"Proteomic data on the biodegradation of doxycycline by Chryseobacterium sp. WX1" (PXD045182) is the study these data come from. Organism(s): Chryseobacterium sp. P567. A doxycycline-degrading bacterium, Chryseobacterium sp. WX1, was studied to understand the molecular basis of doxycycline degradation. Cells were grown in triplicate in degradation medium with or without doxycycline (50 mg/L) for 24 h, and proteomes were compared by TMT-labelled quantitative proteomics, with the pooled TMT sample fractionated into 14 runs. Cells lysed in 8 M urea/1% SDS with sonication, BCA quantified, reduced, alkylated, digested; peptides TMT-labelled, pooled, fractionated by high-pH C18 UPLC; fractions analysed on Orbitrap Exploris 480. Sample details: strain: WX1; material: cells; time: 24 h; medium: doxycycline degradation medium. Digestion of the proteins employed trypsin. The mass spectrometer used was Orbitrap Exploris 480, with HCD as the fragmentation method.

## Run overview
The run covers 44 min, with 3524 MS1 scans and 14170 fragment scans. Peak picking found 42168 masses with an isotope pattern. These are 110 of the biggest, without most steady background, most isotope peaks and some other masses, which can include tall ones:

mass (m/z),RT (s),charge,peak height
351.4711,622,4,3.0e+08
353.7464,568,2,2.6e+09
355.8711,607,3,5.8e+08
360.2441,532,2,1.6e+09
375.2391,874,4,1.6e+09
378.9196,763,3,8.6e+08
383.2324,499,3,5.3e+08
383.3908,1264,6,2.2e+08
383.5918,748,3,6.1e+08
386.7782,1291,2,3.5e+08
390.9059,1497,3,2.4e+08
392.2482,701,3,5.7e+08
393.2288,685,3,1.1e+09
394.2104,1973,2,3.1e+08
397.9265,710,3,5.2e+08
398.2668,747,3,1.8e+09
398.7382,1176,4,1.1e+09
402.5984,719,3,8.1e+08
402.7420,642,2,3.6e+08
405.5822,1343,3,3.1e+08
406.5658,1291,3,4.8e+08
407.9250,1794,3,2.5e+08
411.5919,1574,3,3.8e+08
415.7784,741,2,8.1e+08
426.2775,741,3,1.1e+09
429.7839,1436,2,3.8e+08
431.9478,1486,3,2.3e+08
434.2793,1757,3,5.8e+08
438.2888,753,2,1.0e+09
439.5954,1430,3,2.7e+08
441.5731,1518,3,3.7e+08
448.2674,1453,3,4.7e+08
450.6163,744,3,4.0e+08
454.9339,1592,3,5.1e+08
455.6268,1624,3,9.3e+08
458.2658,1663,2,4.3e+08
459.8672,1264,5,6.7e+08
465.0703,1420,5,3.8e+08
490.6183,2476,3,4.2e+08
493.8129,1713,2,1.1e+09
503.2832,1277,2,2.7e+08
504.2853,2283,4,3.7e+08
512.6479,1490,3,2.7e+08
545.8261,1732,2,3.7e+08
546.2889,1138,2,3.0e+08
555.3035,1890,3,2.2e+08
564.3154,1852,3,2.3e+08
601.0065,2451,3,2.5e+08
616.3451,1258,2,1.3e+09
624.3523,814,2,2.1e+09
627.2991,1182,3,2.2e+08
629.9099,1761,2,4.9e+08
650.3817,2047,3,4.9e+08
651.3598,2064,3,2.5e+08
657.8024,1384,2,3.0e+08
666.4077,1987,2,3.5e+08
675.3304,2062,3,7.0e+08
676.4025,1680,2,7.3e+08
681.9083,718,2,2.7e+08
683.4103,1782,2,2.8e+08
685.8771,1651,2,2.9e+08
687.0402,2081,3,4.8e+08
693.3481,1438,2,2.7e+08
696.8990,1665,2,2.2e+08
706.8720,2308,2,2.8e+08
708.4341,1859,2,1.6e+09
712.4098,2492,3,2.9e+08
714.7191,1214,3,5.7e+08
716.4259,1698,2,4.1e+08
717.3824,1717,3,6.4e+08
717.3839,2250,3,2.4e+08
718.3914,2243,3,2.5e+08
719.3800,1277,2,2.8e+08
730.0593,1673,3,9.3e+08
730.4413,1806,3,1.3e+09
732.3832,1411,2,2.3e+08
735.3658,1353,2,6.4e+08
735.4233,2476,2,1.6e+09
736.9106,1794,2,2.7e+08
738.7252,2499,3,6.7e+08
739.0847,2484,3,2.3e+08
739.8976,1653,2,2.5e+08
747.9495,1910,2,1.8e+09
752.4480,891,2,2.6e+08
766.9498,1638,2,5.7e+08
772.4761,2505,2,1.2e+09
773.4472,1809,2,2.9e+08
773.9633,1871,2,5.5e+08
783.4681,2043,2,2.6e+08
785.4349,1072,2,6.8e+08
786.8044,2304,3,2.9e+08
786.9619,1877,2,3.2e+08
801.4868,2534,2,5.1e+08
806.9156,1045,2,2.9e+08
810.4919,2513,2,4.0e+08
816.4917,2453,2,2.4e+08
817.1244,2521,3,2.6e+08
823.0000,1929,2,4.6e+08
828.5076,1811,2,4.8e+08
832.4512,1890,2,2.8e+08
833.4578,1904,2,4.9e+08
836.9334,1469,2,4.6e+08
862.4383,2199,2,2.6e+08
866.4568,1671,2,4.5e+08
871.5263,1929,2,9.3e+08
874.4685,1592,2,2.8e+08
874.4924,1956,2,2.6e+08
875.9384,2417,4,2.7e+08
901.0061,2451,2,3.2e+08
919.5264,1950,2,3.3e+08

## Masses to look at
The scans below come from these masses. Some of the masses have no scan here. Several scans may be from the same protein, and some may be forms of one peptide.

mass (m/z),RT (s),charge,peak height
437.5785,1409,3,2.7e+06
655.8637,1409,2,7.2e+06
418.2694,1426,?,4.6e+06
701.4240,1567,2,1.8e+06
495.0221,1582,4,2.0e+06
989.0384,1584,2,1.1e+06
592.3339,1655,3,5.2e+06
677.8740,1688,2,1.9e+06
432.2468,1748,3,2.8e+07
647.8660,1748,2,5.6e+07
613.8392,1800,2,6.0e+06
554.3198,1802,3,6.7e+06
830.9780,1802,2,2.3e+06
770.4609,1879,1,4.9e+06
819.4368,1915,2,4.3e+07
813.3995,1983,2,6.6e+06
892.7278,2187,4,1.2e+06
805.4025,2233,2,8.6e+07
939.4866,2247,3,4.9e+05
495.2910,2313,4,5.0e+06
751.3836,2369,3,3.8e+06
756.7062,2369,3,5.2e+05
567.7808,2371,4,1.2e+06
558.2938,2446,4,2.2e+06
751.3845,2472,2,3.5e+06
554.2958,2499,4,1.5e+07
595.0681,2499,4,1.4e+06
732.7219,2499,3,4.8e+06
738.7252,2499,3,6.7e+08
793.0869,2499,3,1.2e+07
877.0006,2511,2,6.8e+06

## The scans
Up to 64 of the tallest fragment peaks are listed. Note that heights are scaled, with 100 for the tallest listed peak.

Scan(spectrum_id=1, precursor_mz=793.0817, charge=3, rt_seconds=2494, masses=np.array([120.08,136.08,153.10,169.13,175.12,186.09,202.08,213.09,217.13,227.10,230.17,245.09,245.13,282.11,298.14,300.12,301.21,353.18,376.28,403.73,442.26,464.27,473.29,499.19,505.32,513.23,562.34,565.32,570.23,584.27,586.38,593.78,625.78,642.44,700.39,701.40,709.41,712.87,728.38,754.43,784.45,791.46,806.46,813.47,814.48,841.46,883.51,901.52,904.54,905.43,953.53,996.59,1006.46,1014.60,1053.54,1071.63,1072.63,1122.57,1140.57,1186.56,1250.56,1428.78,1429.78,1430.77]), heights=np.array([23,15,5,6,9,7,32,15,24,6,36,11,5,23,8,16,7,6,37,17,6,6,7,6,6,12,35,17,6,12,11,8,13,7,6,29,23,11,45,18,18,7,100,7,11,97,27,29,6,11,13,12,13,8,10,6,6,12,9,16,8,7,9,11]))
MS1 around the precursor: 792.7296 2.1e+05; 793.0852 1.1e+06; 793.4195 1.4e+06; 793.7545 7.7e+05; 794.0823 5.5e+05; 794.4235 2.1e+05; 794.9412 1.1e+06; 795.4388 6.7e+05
Proposed peptide: (tmt)-AATIDLSIIPM(ox)TC(triox)GSSFK(tmt) (prob. 0.85)
Peaks accounted for:
ion	m/z
Imm-F	120.08
intact tag	230.17
b1	301.21
y1	376.28
b3	473.29
b4	586.38
y9-CH4SO++	593.78
y9++	625.78
b5	701.40
y5	754.43
b6	814.48
b7-H2O	883.51
b7	901.52
y6	905.43
b8-H2O	996.59
y7	1006.46
b8	1014.60
y9-CH4SO	1186.56
y9	1250.56
Likely interfering peptide: (tmt)-AYTYLPDSVNAFPFGEK(tmt), charge 3, m/z 793.09; its peaks: b2 464.27, y2 505.32, y3 562.34, b3 565.32, y4 709.41, b4 728.38, y5 806.46, b5 841.46, y6 953.53, b7 1053.54, b8 1140.57

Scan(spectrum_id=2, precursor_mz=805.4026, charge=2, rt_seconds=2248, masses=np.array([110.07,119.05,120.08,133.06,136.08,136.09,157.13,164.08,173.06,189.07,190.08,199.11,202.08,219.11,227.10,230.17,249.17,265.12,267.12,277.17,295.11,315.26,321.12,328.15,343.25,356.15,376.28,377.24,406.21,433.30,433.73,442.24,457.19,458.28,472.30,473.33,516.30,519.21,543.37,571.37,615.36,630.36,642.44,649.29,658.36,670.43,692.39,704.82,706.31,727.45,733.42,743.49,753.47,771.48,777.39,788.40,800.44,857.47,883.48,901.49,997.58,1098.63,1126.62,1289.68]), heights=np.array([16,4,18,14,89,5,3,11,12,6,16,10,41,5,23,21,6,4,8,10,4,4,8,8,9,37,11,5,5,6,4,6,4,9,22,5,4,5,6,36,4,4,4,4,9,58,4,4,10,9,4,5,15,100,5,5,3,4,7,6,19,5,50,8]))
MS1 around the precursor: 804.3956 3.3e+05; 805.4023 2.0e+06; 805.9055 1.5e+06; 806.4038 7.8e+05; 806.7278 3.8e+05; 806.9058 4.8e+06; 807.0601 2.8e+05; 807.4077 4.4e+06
Proposed peptide: (tmt)-LEVVTPEEYMGN (prob. 0.99)
Peaks accounted for:
ion	m/z
y1	133.06
Imm-Y	136.08
y2-NH3	173.06
internal MG	189.07
y2	190.08
internal TP	199.11
internal PE	227.10
intact tag	230.17
internal YM-CO	267.12
internal YM	295.11
a1	315.26
y3	321.12
internal TPE	328.15
b1	343.25
internal PEE	356.15
internal TPEE	457.19
b2	472.30
internal PEEY	519.21
a3	543.37
b3	571.37
a4	642.44
b4	670.43
a5	743.49
b5-H2O	753.47
b5	771.48
b7	997.58
b8	1126.62
b9	1289.68

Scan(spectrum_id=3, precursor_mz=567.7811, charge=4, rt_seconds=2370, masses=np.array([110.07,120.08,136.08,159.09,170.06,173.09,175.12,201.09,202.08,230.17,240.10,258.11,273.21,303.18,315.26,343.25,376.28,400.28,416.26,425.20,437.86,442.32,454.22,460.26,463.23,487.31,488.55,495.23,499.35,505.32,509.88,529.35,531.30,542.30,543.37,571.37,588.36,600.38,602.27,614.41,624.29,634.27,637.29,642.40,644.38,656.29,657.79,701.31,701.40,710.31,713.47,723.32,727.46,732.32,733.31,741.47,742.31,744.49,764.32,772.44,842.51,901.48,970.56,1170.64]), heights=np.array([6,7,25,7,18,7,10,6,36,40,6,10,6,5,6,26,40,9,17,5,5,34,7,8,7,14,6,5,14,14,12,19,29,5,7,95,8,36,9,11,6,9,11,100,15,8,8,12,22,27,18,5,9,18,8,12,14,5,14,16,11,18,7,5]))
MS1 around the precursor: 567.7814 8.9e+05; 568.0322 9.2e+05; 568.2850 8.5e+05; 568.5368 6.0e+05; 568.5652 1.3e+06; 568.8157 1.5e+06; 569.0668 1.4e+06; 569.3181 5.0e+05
Proposed peptide: (tmt)-LVEAVSEYDETLM(ox)EK(tmt) plus a calcium ion in place of two protons (+37.947 Da), site not determined (prob. 0.90)
Peaks accounted for:
ion	m/z
Imm-Y	136.08
intact tag	230.17
a1	315.26
b1	343.25
y1	376.28
b2	442.32
y2-H2O	487.31
y2	505.32
a3	543.37
b3	571.37
y3-CH4SO	588.36
a4	614.41
y8-CH4SO++	624.29
b4	642.40
y8++	656.29
y10-CH4SO++	732.32
b5	741.47
y10++	764.32

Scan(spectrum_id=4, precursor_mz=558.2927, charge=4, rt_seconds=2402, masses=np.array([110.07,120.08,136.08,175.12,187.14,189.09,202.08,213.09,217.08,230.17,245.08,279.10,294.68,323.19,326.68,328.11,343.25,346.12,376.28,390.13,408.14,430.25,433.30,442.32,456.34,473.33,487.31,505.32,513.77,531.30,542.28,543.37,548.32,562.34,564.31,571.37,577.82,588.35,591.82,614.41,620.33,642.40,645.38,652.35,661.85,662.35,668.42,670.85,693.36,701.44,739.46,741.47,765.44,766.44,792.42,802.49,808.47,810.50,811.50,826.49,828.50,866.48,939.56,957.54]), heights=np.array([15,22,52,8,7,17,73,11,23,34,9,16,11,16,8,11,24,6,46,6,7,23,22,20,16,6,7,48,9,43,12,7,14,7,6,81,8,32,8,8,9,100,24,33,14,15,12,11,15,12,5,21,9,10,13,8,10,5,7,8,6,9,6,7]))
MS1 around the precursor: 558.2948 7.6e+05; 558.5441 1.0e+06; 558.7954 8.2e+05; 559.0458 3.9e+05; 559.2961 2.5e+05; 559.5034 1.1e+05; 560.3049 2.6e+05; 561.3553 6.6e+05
Compared with scan 3, this peptide measures about 37.95 Da lighter. Recurring here: that scan's b1, b2, b3, b4, b5, y1 and y2.
Proposed peptide: (tmt)-LVEAVSEYDETLM(ox)EK(tmt) (prob. 0.99)
Peaks accounted for:
ion	m/z
Imm-Y	136.08
internal SE-CO	189.09
internal SE	217.08
intact tag	230.17
internal DE	245.08
internal YD	279.10
y3-CH4SO++	294.68
y3++	326.68
internal DET-H2O	328.11
b1	343.25
internal DET	346.12
y1	376.28
internal EYD-H2O	390.13
internal EYD	408.14
b2	442.32
y2-H2O	487.31
y2	505.32
a3	543.37
b3	571.37
y3-CH4SO	588.35
a4	614.41
b4	642.40
y3	652.35
y4-CH4SO	701.44
b5	741.47
y4	765.44
y5-CH4SO	802.49
b6-H2O	810.50
b6	828.50
y5	866.48
b7	957.54

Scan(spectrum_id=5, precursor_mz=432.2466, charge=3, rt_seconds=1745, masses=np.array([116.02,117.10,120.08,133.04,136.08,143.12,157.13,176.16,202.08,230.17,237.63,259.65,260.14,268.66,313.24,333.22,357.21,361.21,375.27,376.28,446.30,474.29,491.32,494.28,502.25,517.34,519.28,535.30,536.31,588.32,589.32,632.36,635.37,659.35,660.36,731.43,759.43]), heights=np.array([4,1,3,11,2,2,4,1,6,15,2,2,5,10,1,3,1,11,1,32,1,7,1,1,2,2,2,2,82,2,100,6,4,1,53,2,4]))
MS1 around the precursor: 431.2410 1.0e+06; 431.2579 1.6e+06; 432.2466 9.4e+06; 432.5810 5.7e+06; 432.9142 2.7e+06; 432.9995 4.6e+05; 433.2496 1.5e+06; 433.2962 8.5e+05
Proposed peptide: (tmt)-MLDAVC(cam)K(tmt) (prob. 0.99)
Peaks accounted for:
ion	m/z
Imm-C(cam)	133.04
intact tag	230.17
y2-NH3++	260.14
y2++	268.66
a1	333.22
b1	361.21
y1	376.28
a2	446.30
b2	474.29
y2-NH3	519.28
y2	536.31
b3	589.32
a4	632.36
y3	635.37
b4	660.36
a5	731.43
b5	759.43

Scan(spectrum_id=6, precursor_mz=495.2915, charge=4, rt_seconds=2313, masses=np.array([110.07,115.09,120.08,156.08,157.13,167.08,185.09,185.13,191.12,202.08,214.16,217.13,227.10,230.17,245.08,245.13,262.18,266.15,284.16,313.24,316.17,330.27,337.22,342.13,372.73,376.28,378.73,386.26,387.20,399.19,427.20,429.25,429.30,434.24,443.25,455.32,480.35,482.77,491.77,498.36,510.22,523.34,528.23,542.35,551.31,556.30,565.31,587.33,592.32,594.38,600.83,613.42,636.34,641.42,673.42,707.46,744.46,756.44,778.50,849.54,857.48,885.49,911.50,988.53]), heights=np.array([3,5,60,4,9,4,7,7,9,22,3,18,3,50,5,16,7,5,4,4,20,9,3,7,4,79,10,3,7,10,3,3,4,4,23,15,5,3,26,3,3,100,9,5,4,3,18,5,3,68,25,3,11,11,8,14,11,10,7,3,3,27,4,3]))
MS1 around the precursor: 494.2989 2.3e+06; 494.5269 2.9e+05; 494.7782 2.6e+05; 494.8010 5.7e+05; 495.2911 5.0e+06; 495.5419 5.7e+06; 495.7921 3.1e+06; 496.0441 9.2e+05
Proposed peptide: K(tmt)PSVDEPFAALAFK(tmt) (prob. 0.95)
Peaks accounted for:
ion	m/z
Imm-F	120.08
internal AL-CO	157.13
internal PS-H2O	167.08
internal PS	185.09
internal AL	185.13
internal PF-CO	217.13
internal EP	227.10
intact tag	230.17
internal DE	245.08
internal PF	245.13
y2++	262.18
internal PSV-H2O	266.15
internal PSV	284.16
internal PFA	316.17
a1	330.27
internal DEP	342.13
y1	376.28
b5++	378.73
internal PFAA	387.20
internal PSVD	399.19
b6-H2O++	434.24
b6++	443.25
b2	455.32
b7-H2O++	482.77
b7++	491.77
y2	523.34
internal PSVDE	528.23
b3	542.35
b8-H2O++	556.30
b8++	565.31
y3	594.38
b9++	600.83
a4	613.42
b10++	636.34
b4	641.42
y4	707.46
b5	756.44
y5	778.50
y6	849.54
b6	885.49

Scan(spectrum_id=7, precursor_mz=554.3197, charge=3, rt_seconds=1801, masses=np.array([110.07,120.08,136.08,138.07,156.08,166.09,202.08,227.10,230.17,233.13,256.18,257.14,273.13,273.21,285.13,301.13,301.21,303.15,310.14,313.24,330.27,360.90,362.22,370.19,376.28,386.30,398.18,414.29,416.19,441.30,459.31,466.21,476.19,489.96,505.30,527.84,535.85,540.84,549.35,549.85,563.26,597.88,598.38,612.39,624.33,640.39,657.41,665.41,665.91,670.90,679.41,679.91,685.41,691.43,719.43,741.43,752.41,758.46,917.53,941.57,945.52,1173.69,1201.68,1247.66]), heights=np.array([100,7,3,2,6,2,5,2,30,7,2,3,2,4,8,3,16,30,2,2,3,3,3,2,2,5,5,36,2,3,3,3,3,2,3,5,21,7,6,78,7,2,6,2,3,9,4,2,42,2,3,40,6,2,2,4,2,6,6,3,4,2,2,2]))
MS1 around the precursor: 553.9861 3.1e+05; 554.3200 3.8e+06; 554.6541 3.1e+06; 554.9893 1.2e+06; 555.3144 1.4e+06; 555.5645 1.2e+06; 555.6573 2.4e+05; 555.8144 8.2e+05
Proposed peptide: (tmt)-ALPETK(tmt)PYHF (prob. 0.99)
Peaks accounted for:
ion	m/z
Imm-H	110.07
Imm-F	120.08
Imm-Y	136.08
y1	166.09
internal PE	227.10
intact tag	230.17
internal YH-CO	273.13
a1	273.21
y2-H2O	285.13
internal YH	301.13
b1	301.21
y2	303.15
a2	386.30
internal PYH	398.18
b2	414.29
internal TK(tmt)-H2O	441.30
internal TK(tmt)	459.31
y3	466.21
b6-H2O++	540.84
b6++	549.85
y4	563.26
b7++	598.38
a4	612.39
y8++	624.33
b4	640.39
b8-H2O++	670.90
b8++	679.91
internal PETK(tmt)	685.41
internal TK(tmt)PY	719.43
b5	741.43
internal PETK(tmt)PY	945.52
y8	1247.66

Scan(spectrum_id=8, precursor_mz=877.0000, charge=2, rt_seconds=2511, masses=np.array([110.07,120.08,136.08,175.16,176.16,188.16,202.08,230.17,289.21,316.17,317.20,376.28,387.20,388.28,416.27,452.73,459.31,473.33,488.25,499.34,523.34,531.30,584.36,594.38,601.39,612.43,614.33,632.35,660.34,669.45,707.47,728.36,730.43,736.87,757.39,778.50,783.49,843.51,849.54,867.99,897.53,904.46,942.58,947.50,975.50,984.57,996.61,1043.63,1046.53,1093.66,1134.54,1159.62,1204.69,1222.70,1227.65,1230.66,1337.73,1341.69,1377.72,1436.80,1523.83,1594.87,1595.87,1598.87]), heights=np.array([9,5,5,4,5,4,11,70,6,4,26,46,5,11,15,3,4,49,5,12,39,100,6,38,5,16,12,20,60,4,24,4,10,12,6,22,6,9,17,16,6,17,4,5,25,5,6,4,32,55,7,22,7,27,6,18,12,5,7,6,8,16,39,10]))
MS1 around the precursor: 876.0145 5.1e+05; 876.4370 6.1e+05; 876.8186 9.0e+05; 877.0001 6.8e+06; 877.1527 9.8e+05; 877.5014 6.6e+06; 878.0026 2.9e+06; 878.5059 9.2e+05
Relative to scan 6, this peptide measures about 225.15 Da lighter. Recurring here: scan 6's y1, y2, y3, y4, y5 and y6. Moved by the same mass: that scan's b3 to 317.20 (b1 here), b4 to 416.27 (b2 here), b5 to 531.30 (b3 here), b6 to 660.34 (b4 here).
Proposed peptide: (tmt)-SVDEPFAALAFK(tmt) (prob. 0.99)
Peaks accounted for:
ion	m/z
Imm-F	120.08
intact tag	230.17
a1	289.21
internal PFA	316.17
b1	317.20
y1	376.28
internal PFAA	387.20
a2	388.28
b2	416.27
y2	523.34
b3	531.30
y3	594.38
a4	632.35
b4	660.34
y4	707.47
b5	757.39
y5	778.50
y6	849.54
precursor-H2O++	867.99
b6	904.46
a7	947.50
b7	975.50
y7	996.61
b8	1046.53
y8	1093.66
b9	1159.62
y9-H2O	1204.69
y9	1222.70
b10	1230.66
y10	1337.73
b11	1377.72
y11	1436.80

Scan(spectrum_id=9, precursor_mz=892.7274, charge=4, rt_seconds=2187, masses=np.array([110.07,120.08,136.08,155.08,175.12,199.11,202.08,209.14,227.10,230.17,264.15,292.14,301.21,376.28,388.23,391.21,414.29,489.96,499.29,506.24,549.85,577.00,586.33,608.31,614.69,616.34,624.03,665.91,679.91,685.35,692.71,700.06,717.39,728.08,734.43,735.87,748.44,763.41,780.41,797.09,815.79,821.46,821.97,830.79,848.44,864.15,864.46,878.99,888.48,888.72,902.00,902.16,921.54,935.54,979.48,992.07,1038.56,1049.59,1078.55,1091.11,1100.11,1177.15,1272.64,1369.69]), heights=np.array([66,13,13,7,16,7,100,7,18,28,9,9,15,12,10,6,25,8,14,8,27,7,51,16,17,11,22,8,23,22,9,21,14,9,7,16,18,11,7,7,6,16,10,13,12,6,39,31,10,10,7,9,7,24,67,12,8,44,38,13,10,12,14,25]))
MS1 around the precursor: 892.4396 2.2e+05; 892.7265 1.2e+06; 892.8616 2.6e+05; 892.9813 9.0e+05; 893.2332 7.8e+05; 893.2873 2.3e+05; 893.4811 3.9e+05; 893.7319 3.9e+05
Compared with scan 7, the neutral mass is about 1906.94 Da heavier. The peaks in common include scan 7's b1, b2, b6++ and b8++.
Proposed peptide: (tmt)-ALPETK(tmt)PYHFNIIDTPGHVDFTVEVNR (prob. 0.99)
Peaks accounted for:
ion	m/z
Imm-H	110.07
Imm-F	120.08
Imm-Y	136.08
internal PG	155.08
y1	175.12
internal TP	199.11
internal PE	227.10
intact tag	230.17
internal PGH	292.14
b1	301.21
y3	388.23
internal PGHV	391.21
b2	414.29
b9+++	499.29
internal PGHVD	506.24
b6++	549.85
b11+++	586.33
y10++	608.31
y5	616.34
b12+++	624.03
b8++	679.91
y12++	685.35
b14+++	700.06
y6	717.39
y13++	735.87
b9++	748.44
b10++	821.97
b18+++	830.79
y7	864.46
b11++	878.99
precursor-NH3++++	888.48
precursor-NH3++++ isotope	888.72
b20+++	902.16
b12++	935.54
y8	979.48
b13++	992.07
b14++	1049.59
y9	1078.55
b15-H2O++	1091.11
b15++	1100.11
b17++	1177.15
y11	1272.64
y12	1369.69

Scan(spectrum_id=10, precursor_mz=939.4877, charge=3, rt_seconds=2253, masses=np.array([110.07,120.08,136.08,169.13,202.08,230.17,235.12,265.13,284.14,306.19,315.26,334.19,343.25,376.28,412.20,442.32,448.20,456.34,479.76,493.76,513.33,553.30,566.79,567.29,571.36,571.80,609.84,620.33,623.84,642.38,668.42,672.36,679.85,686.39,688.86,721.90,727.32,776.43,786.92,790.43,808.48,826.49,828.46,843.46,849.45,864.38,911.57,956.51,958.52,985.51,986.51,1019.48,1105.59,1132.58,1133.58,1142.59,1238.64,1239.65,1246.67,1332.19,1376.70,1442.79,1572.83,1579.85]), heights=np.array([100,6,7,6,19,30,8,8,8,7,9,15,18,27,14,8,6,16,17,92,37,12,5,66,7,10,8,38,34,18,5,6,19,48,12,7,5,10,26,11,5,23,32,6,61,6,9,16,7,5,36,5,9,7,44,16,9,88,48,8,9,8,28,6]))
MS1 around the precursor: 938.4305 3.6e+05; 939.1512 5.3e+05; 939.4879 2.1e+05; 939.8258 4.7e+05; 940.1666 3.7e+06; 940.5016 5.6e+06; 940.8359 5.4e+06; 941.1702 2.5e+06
Proposed peptide: (tmt)-TDEASGQTIISGM(ox)GELHLDIIVDR isolated at M+1 (prob. 0.35)
Peaks accounted for:
ion	m/z
Imm-H	110.07
intact tag	230.17
b8	1019.48
b9	1132.58
b9 isotope	1133.58

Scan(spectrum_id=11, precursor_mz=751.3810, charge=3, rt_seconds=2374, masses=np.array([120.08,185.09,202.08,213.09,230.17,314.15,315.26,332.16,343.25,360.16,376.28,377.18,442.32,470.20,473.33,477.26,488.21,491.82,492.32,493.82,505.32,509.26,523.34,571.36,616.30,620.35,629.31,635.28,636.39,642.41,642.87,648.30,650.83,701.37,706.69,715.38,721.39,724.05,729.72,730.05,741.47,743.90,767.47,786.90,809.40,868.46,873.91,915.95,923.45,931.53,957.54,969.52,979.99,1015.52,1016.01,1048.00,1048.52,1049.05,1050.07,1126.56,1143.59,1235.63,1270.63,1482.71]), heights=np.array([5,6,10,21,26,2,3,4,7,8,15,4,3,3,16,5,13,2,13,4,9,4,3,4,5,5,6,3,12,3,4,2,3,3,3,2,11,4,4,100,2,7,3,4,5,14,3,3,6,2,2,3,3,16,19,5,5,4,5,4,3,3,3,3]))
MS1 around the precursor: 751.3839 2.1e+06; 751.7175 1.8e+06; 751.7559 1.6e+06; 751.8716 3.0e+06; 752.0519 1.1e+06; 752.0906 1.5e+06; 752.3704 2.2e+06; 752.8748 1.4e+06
Proposed peptide: (tmt)-LVEAVSEYDETLM(ox)EK(tmt) plus a sodium ion in place of a proton (+21.982 Da), site not determined (prob. 0.40)
Peaks accounted for:
ion	m/z
intact tag	230.17
a1	315.26
b1	343.25
y1	376.28
b2	442.32
y6-CH4SO++	477.26
y2	505.32
y6++	509.26
b3	571.36
y8-CH4SO++	616.30
b4	642.41
y8++	648.30
precursor-CH4SO+++	730.05
b5	741.47
b7	957.54
b9	1235.63

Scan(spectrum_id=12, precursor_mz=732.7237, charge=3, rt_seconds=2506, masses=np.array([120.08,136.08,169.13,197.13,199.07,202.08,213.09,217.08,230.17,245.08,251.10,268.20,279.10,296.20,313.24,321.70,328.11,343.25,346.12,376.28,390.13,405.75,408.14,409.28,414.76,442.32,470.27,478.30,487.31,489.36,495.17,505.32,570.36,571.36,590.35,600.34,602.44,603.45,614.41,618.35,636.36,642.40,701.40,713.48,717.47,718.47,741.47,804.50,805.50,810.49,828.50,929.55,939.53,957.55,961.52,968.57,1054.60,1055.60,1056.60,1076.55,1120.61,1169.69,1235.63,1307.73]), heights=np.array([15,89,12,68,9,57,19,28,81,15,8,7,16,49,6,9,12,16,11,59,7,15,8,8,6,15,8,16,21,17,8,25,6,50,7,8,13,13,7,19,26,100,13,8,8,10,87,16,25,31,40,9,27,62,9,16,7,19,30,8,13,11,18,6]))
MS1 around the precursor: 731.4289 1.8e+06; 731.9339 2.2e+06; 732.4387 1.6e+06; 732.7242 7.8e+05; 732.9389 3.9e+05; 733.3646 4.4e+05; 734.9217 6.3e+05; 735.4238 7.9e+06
Against scan 4, this peptide measures about 33.99 Da lighter. The peaks in common include scan 4's b2, b3, b4, b5, b6, b7, y1 and y2.
Proposed peptide: (tmt)-LVEAVSEYDET(-h2o)LMEK(tmt) (prob. 0.55) or (tmt)-LVEAVSEYDE(-h2o)TLMEK(tmt) (prob. 0.25)
Peaks accounted for (top candidate):
ion	m/z
Imm-Y	136.08
internal T(-h2o)L-CO	169.13
internal T(-h2o)L	197.13
internal SE-H2O	199.07
internal ET(-h2o)	213.09
internal SE	217.08
intact tag	230.17
internal DE	245.08
internal YD-CO	251.10
internal YD	279.10
internal DET(-h2o)	328.11
b1	343.25
y1	376.28
internal EYD-H2O	390.13
internal EYD	408.14
b2	442.32
y2-H2O	487.31
internal SEYD	495.17
y2	505.32
b3	571.36
a4	614.41
y3-H2O	618.35
y3	636.36
b4	642.40
a5	713.48
b5	741.47
b6-H2O	810.49
b6	828.50
a7	929.55
b7-H2O	939.53
b7	957.55
y6	961.52
y7	1076.55
b8	1120.61
b9	1235.63

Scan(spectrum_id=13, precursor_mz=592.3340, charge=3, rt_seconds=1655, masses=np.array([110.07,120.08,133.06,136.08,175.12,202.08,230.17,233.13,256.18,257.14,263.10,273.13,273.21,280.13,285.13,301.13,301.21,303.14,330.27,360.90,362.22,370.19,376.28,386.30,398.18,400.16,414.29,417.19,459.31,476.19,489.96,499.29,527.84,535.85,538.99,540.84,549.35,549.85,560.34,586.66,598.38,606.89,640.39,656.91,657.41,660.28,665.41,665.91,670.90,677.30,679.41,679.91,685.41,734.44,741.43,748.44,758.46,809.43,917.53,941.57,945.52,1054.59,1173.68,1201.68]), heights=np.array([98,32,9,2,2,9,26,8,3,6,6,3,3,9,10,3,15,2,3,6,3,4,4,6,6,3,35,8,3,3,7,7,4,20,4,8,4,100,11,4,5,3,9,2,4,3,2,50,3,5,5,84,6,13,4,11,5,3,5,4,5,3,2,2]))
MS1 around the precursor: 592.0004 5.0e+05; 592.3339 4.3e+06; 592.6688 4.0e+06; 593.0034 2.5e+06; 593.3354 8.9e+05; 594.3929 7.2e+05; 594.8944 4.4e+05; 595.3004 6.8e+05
Compared with scan 7, this peptide measures about 114.04 Da heavier. Recurring here: that scan's b1, b2, b4, b5, b6++, b7++ and b8++. Moved by the same mass: scan 7's y1 to 280.13 (y2 here), y2 to 417.19 (y3 here), y4 to 677.30 (y5 here).
Proposed peptide: (tmt)-ALPETK(tmt)PYHFN (prob. 0.99)
Peaks accounted for:
ion	m/z
Imm-H	110.07
Imm-F	120.08
y1	133.06
Imm-Y	136.08
intact tag	230.17
internal HF-CO	257.14
y2-NH3	263.10
internal YH-CO	273.13
a1	273.21
y2	280.13
internal HF	285.13
internal YH	301.13
b1	301.21
a2	386.30
internal PYH	398.18
y3-NH3	400.16
b2	414.29
y3	417.19
internal TK(tmt)	459.31
b6-H2O++	540.84
b6++	549.85
precursor-NH3+++	586.66
b7++	598.38
b4	640.39
y5-NH3	660.28
b8-H2O++	670.90
y5	677.30
b8++	679.91
internal PETK(tmt)	685.41
b5	741.43
b9++	748.44
internal PETK(tmt)PY	945.52

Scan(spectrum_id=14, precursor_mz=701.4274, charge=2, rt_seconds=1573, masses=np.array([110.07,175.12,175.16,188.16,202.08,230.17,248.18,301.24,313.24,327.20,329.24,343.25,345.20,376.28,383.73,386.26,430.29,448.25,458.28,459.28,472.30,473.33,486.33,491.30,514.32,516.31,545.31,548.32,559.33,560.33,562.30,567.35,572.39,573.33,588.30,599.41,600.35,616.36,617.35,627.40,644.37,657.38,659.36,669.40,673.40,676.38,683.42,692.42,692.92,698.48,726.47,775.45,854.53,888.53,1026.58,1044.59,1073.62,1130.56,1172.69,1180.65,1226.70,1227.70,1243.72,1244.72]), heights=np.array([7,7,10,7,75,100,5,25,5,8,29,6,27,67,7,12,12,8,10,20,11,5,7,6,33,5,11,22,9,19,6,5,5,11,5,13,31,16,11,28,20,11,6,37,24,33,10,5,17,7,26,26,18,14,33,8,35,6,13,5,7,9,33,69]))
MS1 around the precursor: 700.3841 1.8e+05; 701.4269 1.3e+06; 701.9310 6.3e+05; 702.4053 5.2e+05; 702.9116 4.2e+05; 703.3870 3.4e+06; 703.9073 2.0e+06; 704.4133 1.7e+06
Proposed peptide: (tmt)-VGQLVQGDK(tmt) (prob. 0.99)
Peaks accounted for:
ion	m/z
intact tag	230.17
a1	301.24
b1	329.24
y1	376.28
b2	386.26
a3	486.33
y2	491.30
b3	514.32
y3	548.32
a4	599.41
b4	627.40
y4-NH3	659.36
y4	676.38
precursor-H2O++	692.42
precursor-NH3++	692.92
a5	698.48
b5	726.47
y5	775.45
b6	854.53
y6	888.53
b8	1026.58
y8	1073.62

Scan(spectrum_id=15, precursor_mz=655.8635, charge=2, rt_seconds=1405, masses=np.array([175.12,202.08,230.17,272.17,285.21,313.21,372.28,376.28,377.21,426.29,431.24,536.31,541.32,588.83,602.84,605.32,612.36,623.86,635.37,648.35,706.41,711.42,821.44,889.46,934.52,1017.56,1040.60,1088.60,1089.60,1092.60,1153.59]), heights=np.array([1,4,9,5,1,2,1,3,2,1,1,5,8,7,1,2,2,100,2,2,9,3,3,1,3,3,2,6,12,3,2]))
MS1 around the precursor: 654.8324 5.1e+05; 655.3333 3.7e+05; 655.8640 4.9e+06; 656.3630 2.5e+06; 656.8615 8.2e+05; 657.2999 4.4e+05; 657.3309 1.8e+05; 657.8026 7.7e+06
Against scan 5, the neutral mass is about 15.99 Da heavier. The peaks in common include scan 5's y1, y2 and y3. Shifted by that mass: scan 5's b1 to 377.21, b3 to 605.32.
Proposed peptide: (tmt)-M(ox)LDAVC(cam)K(tmt) (prob. 0.90)
Peaks accounted for:
ion	m/z
intact tag	230.17
y1	376.28
b1	377.21
b2-CH4SO	426.29
y2	536.31
b3-CH4SO	541.32
b3	605.32
b4-CH4SO	612.36
precursor-CH4SO++	623.86
y3	635.37
y4	706.41
b5-CH4SO	711.42
y5	821.44
y6	934.52

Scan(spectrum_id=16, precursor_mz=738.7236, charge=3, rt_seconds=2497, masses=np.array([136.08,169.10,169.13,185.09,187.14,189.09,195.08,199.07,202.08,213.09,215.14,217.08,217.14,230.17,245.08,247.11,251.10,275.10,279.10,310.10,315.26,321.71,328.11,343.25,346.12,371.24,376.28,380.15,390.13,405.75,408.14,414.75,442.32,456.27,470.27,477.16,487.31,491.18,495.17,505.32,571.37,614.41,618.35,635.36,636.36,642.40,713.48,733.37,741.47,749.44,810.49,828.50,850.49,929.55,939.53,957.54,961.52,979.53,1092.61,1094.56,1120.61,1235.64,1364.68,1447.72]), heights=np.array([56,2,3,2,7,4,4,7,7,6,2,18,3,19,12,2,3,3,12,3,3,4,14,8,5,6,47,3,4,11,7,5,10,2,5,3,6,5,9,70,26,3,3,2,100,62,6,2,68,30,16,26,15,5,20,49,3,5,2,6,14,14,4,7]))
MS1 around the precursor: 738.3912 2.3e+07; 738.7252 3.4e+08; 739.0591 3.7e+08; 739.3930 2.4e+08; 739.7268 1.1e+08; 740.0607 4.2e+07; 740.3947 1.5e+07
Against scan 4, this peptide measures about 15.99 Da lighter. Recurring here: that scan's b2, b3, b4, b5, b6, b7, y1 and y2. Moved by the same mass: scan 4's y3 to 636.36, y4 to 749.44, y5 to 850.49.
Proposed peptide: (tmt)-LVEAVSEYDETLMEK(tmt) (prob. 0.99)
Peaks accounted for:
ion	m/z
Imm-Y	136.08
internal TL-CO	187.14
internal SE-CO	189.09
internal SE-H2O	199.07
internal TL	215.14
internal SE	217.08
intact tag	230.17
internal DE	245.08
internal YD-CO	251.10
internal YD	279.10
a1	315.26
internal DET-H2O	328.11
b1	343.25
internal DET	346.12
y1	376.28
internal SEY	380.15
internal EYD-H2O	390.13
internal EYD	408.14
b2	442.32
y2-H2O	487.31
internal SEYD	495.17
y2	505.32
b3	571.37
a4	614.41
y3-H2O	618.35
y3	636.36
b4	642.40
a5	713.48
b5	741.47
y4	749.44
b6-H2O	810.49
b6	828.50
y5	850.49
a7	929.55
b7-H2O	939.53
b7	957.54
y6-H2O	961.52
y6	979.53
a8	1092.61
y7	1094.56
b8	1120.61
b9	1235.64
b10	1364.68
b11-H2O	1447.72

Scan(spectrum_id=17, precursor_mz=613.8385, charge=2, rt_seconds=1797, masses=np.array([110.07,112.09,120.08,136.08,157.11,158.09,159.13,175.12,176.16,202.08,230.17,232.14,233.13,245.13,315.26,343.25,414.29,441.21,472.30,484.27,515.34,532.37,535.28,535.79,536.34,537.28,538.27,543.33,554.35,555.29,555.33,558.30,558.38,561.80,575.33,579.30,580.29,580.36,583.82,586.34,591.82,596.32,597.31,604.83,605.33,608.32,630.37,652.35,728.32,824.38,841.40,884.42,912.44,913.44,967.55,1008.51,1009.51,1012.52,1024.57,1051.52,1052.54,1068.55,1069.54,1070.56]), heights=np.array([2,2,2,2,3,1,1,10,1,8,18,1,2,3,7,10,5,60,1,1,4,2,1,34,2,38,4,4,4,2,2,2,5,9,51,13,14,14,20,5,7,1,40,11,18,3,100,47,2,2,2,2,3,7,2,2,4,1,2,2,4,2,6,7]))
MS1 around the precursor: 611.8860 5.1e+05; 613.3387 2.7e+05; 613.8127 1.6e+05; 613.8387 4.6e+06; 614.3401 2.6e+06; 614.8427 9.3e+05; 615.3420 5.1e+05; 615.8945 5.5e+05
Proposed peptide: (tmt)-IATDPFVGR with a sodium ion in place of a proton (+21.982 Da); the site is not settled (prob. 0.90)
Peaks accounted for:
ion	m/z
Imm-R-NH3	112.09
Imm-F	120.08
y1-H2O	157.11
y1-NH3	158.09
y1	175.12
intact tag	230.17
y2	232.14
a1	315.26
b1	343.25
b2	414.29
b3	515.34
y5-NH3	558.30
y5	575.33
precursor-H2O++	604.83
precursor-NH3++	605.33
b4	652.35
y8	884.42

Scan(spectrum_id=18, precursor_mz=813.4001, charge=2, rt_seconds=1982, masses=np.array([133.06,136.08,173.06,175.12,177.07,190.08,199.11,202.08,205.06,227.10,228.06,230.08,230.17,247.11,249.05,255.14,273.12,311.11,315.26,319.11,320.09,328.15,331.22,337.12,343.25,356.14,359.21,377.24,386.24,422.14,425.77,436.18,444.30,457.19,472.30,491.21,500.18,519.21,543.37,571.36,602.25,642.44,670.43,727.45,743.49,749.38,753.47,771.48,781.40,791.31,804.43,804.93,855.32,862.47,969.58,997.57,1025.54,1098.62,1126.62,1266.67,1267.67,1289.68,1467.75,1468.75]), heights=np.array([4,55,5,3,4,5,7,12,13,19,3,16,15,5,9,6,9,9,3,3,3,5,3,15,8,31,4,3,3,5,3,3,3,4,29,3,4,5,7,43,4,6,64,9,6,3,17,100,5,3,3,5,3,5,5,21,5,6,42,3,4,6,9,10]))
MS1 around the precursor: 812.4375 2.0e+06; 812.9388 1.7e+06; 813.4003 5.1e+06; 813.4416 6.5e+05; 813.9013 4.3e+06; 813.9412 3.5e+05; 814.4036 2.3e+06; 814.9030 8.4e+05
Compared with scan 2, the neutral mass is about 15.99 Da heavier. Recurring here: scan 2's b3, b4, b5, b7, b8, b9, y1 and y2. Shifted by that mass: that scan's y3 to 337.12.
Proposed peptide: (tmt)-LEVVTPEEYM(ox)GN (prob. 0.99)
Peaks accounted for:
ion	m/z
y1	133.06
Imm-Y	136.08
y2-NH3	173.06
internal M(ox)G-CO	177.07
y2	190.08
internal TP	199.11
internal M(ox)G	205.06
internal PE	227.10
intact tag	230.17
y3-CH4SO	273.12
internal YM(ox)	311.11
a1	315.26
y3-H2O	319.11
y3-NH3	320.09
internal TPE	328.15
y3	337.12
b1	343.25
internal PEE	356.14
y4-CH4SO	436.18
a2	444.30
internal TPEE	457.19
b2	472.30
y4	500.18
internal PEEY	519.21
a3	543.37
b3	571.36
a4	642.44
b4	670.43
a5	743.49
b5-H2O	753.47
b5	771.48
precursor-CH4SO++	781.40
y7-CH4SO	791.31
y7	855.32
a7	969.58
b7	997.57
a8	1098.62
b8	1126.62
b9	1289.68

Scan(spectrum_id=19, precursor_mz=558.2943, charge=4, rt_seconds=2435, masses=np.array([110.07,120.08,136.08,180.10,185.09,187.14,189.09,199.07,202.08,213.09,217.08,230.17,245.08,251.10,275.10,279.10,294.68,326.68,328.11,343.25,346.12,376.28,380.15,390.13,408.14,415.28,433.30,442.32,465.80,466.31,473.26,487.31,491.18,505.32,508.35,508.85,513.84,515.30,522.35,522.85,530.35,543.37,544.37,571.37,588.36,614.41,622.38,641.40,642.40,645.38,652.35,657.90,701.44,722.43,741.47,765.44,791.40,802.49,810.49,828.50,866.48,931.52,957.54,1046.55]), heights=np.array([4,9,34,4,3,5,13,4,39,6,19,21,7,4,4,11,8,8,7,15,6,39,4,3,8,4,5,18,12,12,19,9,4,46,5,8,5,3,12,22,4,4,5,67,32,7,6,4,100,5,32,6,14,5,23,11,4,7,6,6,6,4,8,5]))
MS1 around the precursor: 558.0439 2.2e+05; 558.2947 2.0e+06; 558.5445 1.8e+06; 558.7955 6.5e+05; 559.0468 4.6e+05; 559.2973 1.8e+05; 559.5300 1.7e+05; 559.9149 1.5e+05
Same precursor as scan 4. The peaks in common include that scan's b6, b7, y1, y2, y3, y3++, y4 and y5.
Proposed peptide: (tmt)-LVEAVSEYDETLM(ox)EK(tmt) (prob. 0.99)
Peaks accounted for:
ion	m/z
Imm-Y	136.08
internal SE-CO	189.09
internal SE-H2O	199.07
internal SE	217.08
intact tag	230.17
internal DE	245.08
internal YD-CO	251.10
internal YD	279.10
y3-CH4SO++	294.68
y3++	326.68
internal DET-H2O	328.11
b1	343.25
internal DET	346.12
y1	376.28
internal SEY	380.15
internal EYD-H2O	390.13
internal EYD	408.14
b2	442.32
y2-H2O	487.31
y2	505.32
a3	543.37
b3	571.37
y3-CH4SO	588.36
a4	614.41
b4	642.40
y3	652.35
y4-CH4SO	701.44
b5	741.47
y4	765.44
y5-CH4SO	802.49
b6-H2O	810.49
b6	828.50
y5	866.48
y6-CH4SO	931.52
b7	957.54
y7-CH4SO	1046.55

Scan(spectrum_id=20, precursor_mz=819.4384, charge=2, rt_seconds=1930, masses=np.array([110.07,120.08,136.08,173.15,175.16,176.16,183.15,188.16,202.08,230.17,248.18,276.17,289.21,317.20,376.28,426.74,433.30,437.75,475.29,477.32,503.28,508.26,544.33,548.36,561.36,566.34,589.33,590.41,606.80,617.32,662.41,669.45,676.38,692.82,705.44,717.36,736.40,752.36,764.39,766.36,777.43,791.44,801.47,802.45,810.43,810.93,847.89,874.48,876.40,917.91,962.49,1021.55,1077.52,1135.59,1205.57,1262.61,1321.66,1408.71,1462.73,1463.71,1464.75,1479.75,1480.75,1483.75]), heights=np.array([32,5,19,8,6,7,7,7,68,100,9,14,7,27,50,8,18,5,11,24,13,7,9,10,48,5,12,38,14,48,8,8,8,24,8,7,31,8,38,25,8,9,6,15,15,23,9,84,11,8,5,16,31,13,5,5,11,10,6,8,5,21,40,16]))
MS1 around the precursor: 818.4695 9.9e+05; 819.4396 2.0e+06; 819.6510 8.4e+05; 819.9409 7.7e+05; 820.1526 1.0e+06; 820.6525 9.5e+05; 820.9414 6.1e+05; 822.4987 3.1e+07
Proposed peptide: (tmt)-SWNFPTDQGK(tmt) (prob. 0.99)
Peaks accounted for:
ion	m/z
Imm-F	120.08
intact tag	230.17
a1	289.21
b1	317.20
y1	376.28
y2	433.30
y6++	437.75
a2	475.29
b2	503.28
y3-NH3	544.33
y3	561.36
a3	589.33
b3	617.32
y4	676.38
a4	736.40
b4	764.39
y5	777.43
precursor-H2O++	810.43
precursor-NH3++	810.93
y6	874.48
b6	962.49
y7	1021.55
b7	1077.52
y8	1135.59
b8	1205.57
b9	1262.61
y9	1321.66

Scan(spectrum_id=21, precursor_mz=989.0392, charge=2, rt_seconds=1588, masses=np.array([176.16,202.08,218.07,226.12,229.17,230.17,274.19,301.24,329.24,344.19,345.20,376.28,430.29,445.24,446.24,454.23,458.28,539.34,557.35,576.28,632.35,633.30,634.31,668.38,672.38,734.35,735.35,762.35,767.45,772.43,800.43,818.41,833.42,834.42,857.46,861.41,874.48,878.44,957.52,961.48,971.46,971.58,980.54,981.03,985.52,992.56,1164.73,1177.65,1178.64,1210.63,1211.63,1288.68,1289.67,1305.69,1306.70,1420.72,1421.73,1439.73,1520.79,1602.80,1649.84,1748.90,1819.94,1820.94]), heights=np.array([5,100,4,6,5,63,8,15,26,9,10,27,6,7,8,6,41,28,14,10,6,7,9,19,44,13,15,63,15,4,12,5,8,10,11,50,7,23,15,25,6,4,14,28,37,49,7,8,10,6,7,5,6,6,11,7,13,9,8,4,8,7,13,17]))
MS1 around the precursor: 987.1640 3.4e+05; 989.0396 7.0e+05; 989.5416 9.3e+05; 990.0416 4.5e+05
Proposed peptide: (tmt)-VEVN(deam)QGQPQVEYK(tmt) (prob. 0.99)
Peaks accounted for:
ion	m/z
intact tag	230.17
a1	301.24
b1	329.24
y1	376.28
a2	430.29
internal PQVE	454.23
b2	458.28
y2	539.34
b3	557.35
y3	668.38
b4	672.38
y4	767.45
b5	800.43
b6	857.46
a7	957.52
b7	985.52
y6	992.56
y8	1177.65
b9	1210.63
b9 isotope	1211.63
y9-NH3	1288.68
y9	1305.69
y10	1420.72

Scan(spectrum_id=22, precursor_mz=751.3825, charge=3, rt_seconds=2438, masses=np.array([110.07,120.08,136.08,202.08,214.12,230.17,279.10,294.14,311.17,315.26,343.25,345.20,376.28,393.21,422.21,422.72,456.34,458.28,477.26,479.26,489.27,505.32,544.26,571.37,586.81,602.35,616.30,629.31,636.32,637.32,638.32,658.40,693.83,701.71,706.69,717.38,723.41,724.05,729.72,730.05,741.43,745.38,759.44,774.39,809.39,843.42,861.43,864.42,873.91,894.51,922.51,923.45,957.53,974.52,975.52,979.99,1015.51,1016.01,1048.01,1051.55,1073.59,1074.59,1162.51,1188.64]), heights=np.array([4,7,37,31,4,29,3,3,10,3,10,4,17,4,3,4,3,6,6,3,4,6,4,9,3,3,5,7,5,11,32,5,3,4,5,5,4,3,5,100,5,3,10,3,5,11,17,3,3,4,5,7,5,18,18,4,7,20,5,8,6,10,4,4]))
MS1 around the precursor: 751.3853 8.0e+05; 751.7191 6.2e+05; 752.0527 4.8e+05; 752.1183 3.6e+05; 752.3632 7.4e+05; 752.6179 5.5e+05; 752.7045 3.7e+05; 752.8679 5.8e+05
Proposed peptide: no peptide assigned

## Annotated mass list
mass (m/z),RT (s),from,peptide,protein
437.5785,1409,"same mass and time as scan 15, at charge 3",(tmt)-M(ox)LDAVC(cam)K(tmt),fusA
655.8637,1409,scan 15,(tmt)-M(ox)LDAVC(cam)K(tmt),fusA
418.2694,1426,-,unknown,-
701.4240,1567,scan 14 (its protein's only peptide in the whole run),(tmt)-VGQLVQGDK(tmt),RluA family pseudouridine synthase (A0AAD0YUS9) (rests on one peptide)
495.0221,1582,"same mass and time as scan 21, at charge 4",(tmt)-VEVN(deam)QGQPQVEYK(tmt),fusA
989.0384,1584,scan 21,(tmt)-VEVN(deam)QGQPQVEYK(tmt),fusA
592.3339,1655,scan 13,(tmt)-ALPETK(tmt)PYHFN,fusA
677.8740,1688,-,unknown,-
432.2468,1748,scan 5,(tmt)-MLDAVC(cam)K(tmt),fusA
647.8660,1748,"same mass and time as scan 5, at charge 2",(tmt)-MLDAVC(cam)K(tmt),fusA
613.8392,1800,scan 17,"(tmt)-IATDPFVGR plus a sodium ion in place of a proton (+21.982 Da), site not determined",fusA
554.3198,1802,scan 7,(tmt)-ALPETK(tmt)PYHF,fusA
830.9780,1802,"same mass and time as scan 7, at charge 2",(tmt)-ALPETK(tmt)PYHF,fusA
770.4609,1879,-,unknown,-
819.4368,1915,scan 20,(tmt)-SWNFPTDQGK(tmt),fusA
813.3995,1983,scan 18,(tmt)-LEVVTPEEYM(ox)GN,fusA
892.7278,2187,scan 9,(tmt)-ALPETK(tmt)PYHFNIIDTPGHVDFTVEVNR,fusA
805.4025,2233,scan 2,(tmt)-LEVVTPEEYMGN,fusA
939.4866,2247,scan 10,(tmt)-TDEASGQTIISGM(ox)GELHLDIIVDR isolated at M+1 (only a guess),"fusA, if the peptide is right"
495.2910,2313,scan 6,K(tmt)PSVDEPFAALAFK(tmt),fusA
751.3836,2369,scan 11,"(tmt)-LVEAVSEYDETLM(ox)EK(tmt) plus a sodium ion in place of a proton (+21.982 Da), site not determined (only a guess)","fusA, if the peptide is right"
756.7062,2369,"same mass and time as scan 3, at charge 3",(tmt)-LVEAVSEYDETLM(ox)EK(tmt) with a calcium ion in place of two protons (+37.947 Da); the site is not settled,fusA
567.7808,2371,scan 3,(tmt)-LVEAVSEYDETLM(ox)EK(tmt) with a calcium ion in place of two protons (+37.947 Da); the site is not settled,fusA
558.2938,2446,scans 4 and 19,(tmt)-LVEAVSEYDETLM(ox)EK(tmt),fusA
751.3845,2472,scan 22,unknown,-
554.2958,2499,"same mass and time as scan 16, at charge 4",(tmt)-LVEAVSEYDETLMEK(tmt),fusA
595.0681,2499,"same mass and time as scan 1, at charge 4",(tmt)-AATIDLSIIPM(ox)TC(triox)GSSFK(tmt),fusA
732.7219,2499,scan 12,(tmt)-LVEAVSEYDET(-h2o)LMEK(tmt) (uncertain),"fusA, if the peptide is right"
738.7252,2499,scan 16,(tmt)-LVEAVSEYDETLMEK(tmt),fusA
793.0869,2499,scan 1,(tmt)-AATIDLSIIPM(ox)TC(triox)GSSFK(tmt),fusA
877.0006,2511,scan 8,(tmt)-SVDEPFAALAFK(tmt),fusA

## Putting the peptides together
- Scans 1, 2, 3, 4, 5, 6, 7, 8, 9, 13, 15, 16, 17, 18, 19, 20 and 21: 12 peptides of Elongation factor G (fusA, A0A411DNN3, Chryseobacterium indologenes). These scans cover residues 69-105, 226-240, 259-276, 283-289, 314-336, 483-495 and 620-631 of its 705 residues. Scans 10, 11 and 12 may belong here too.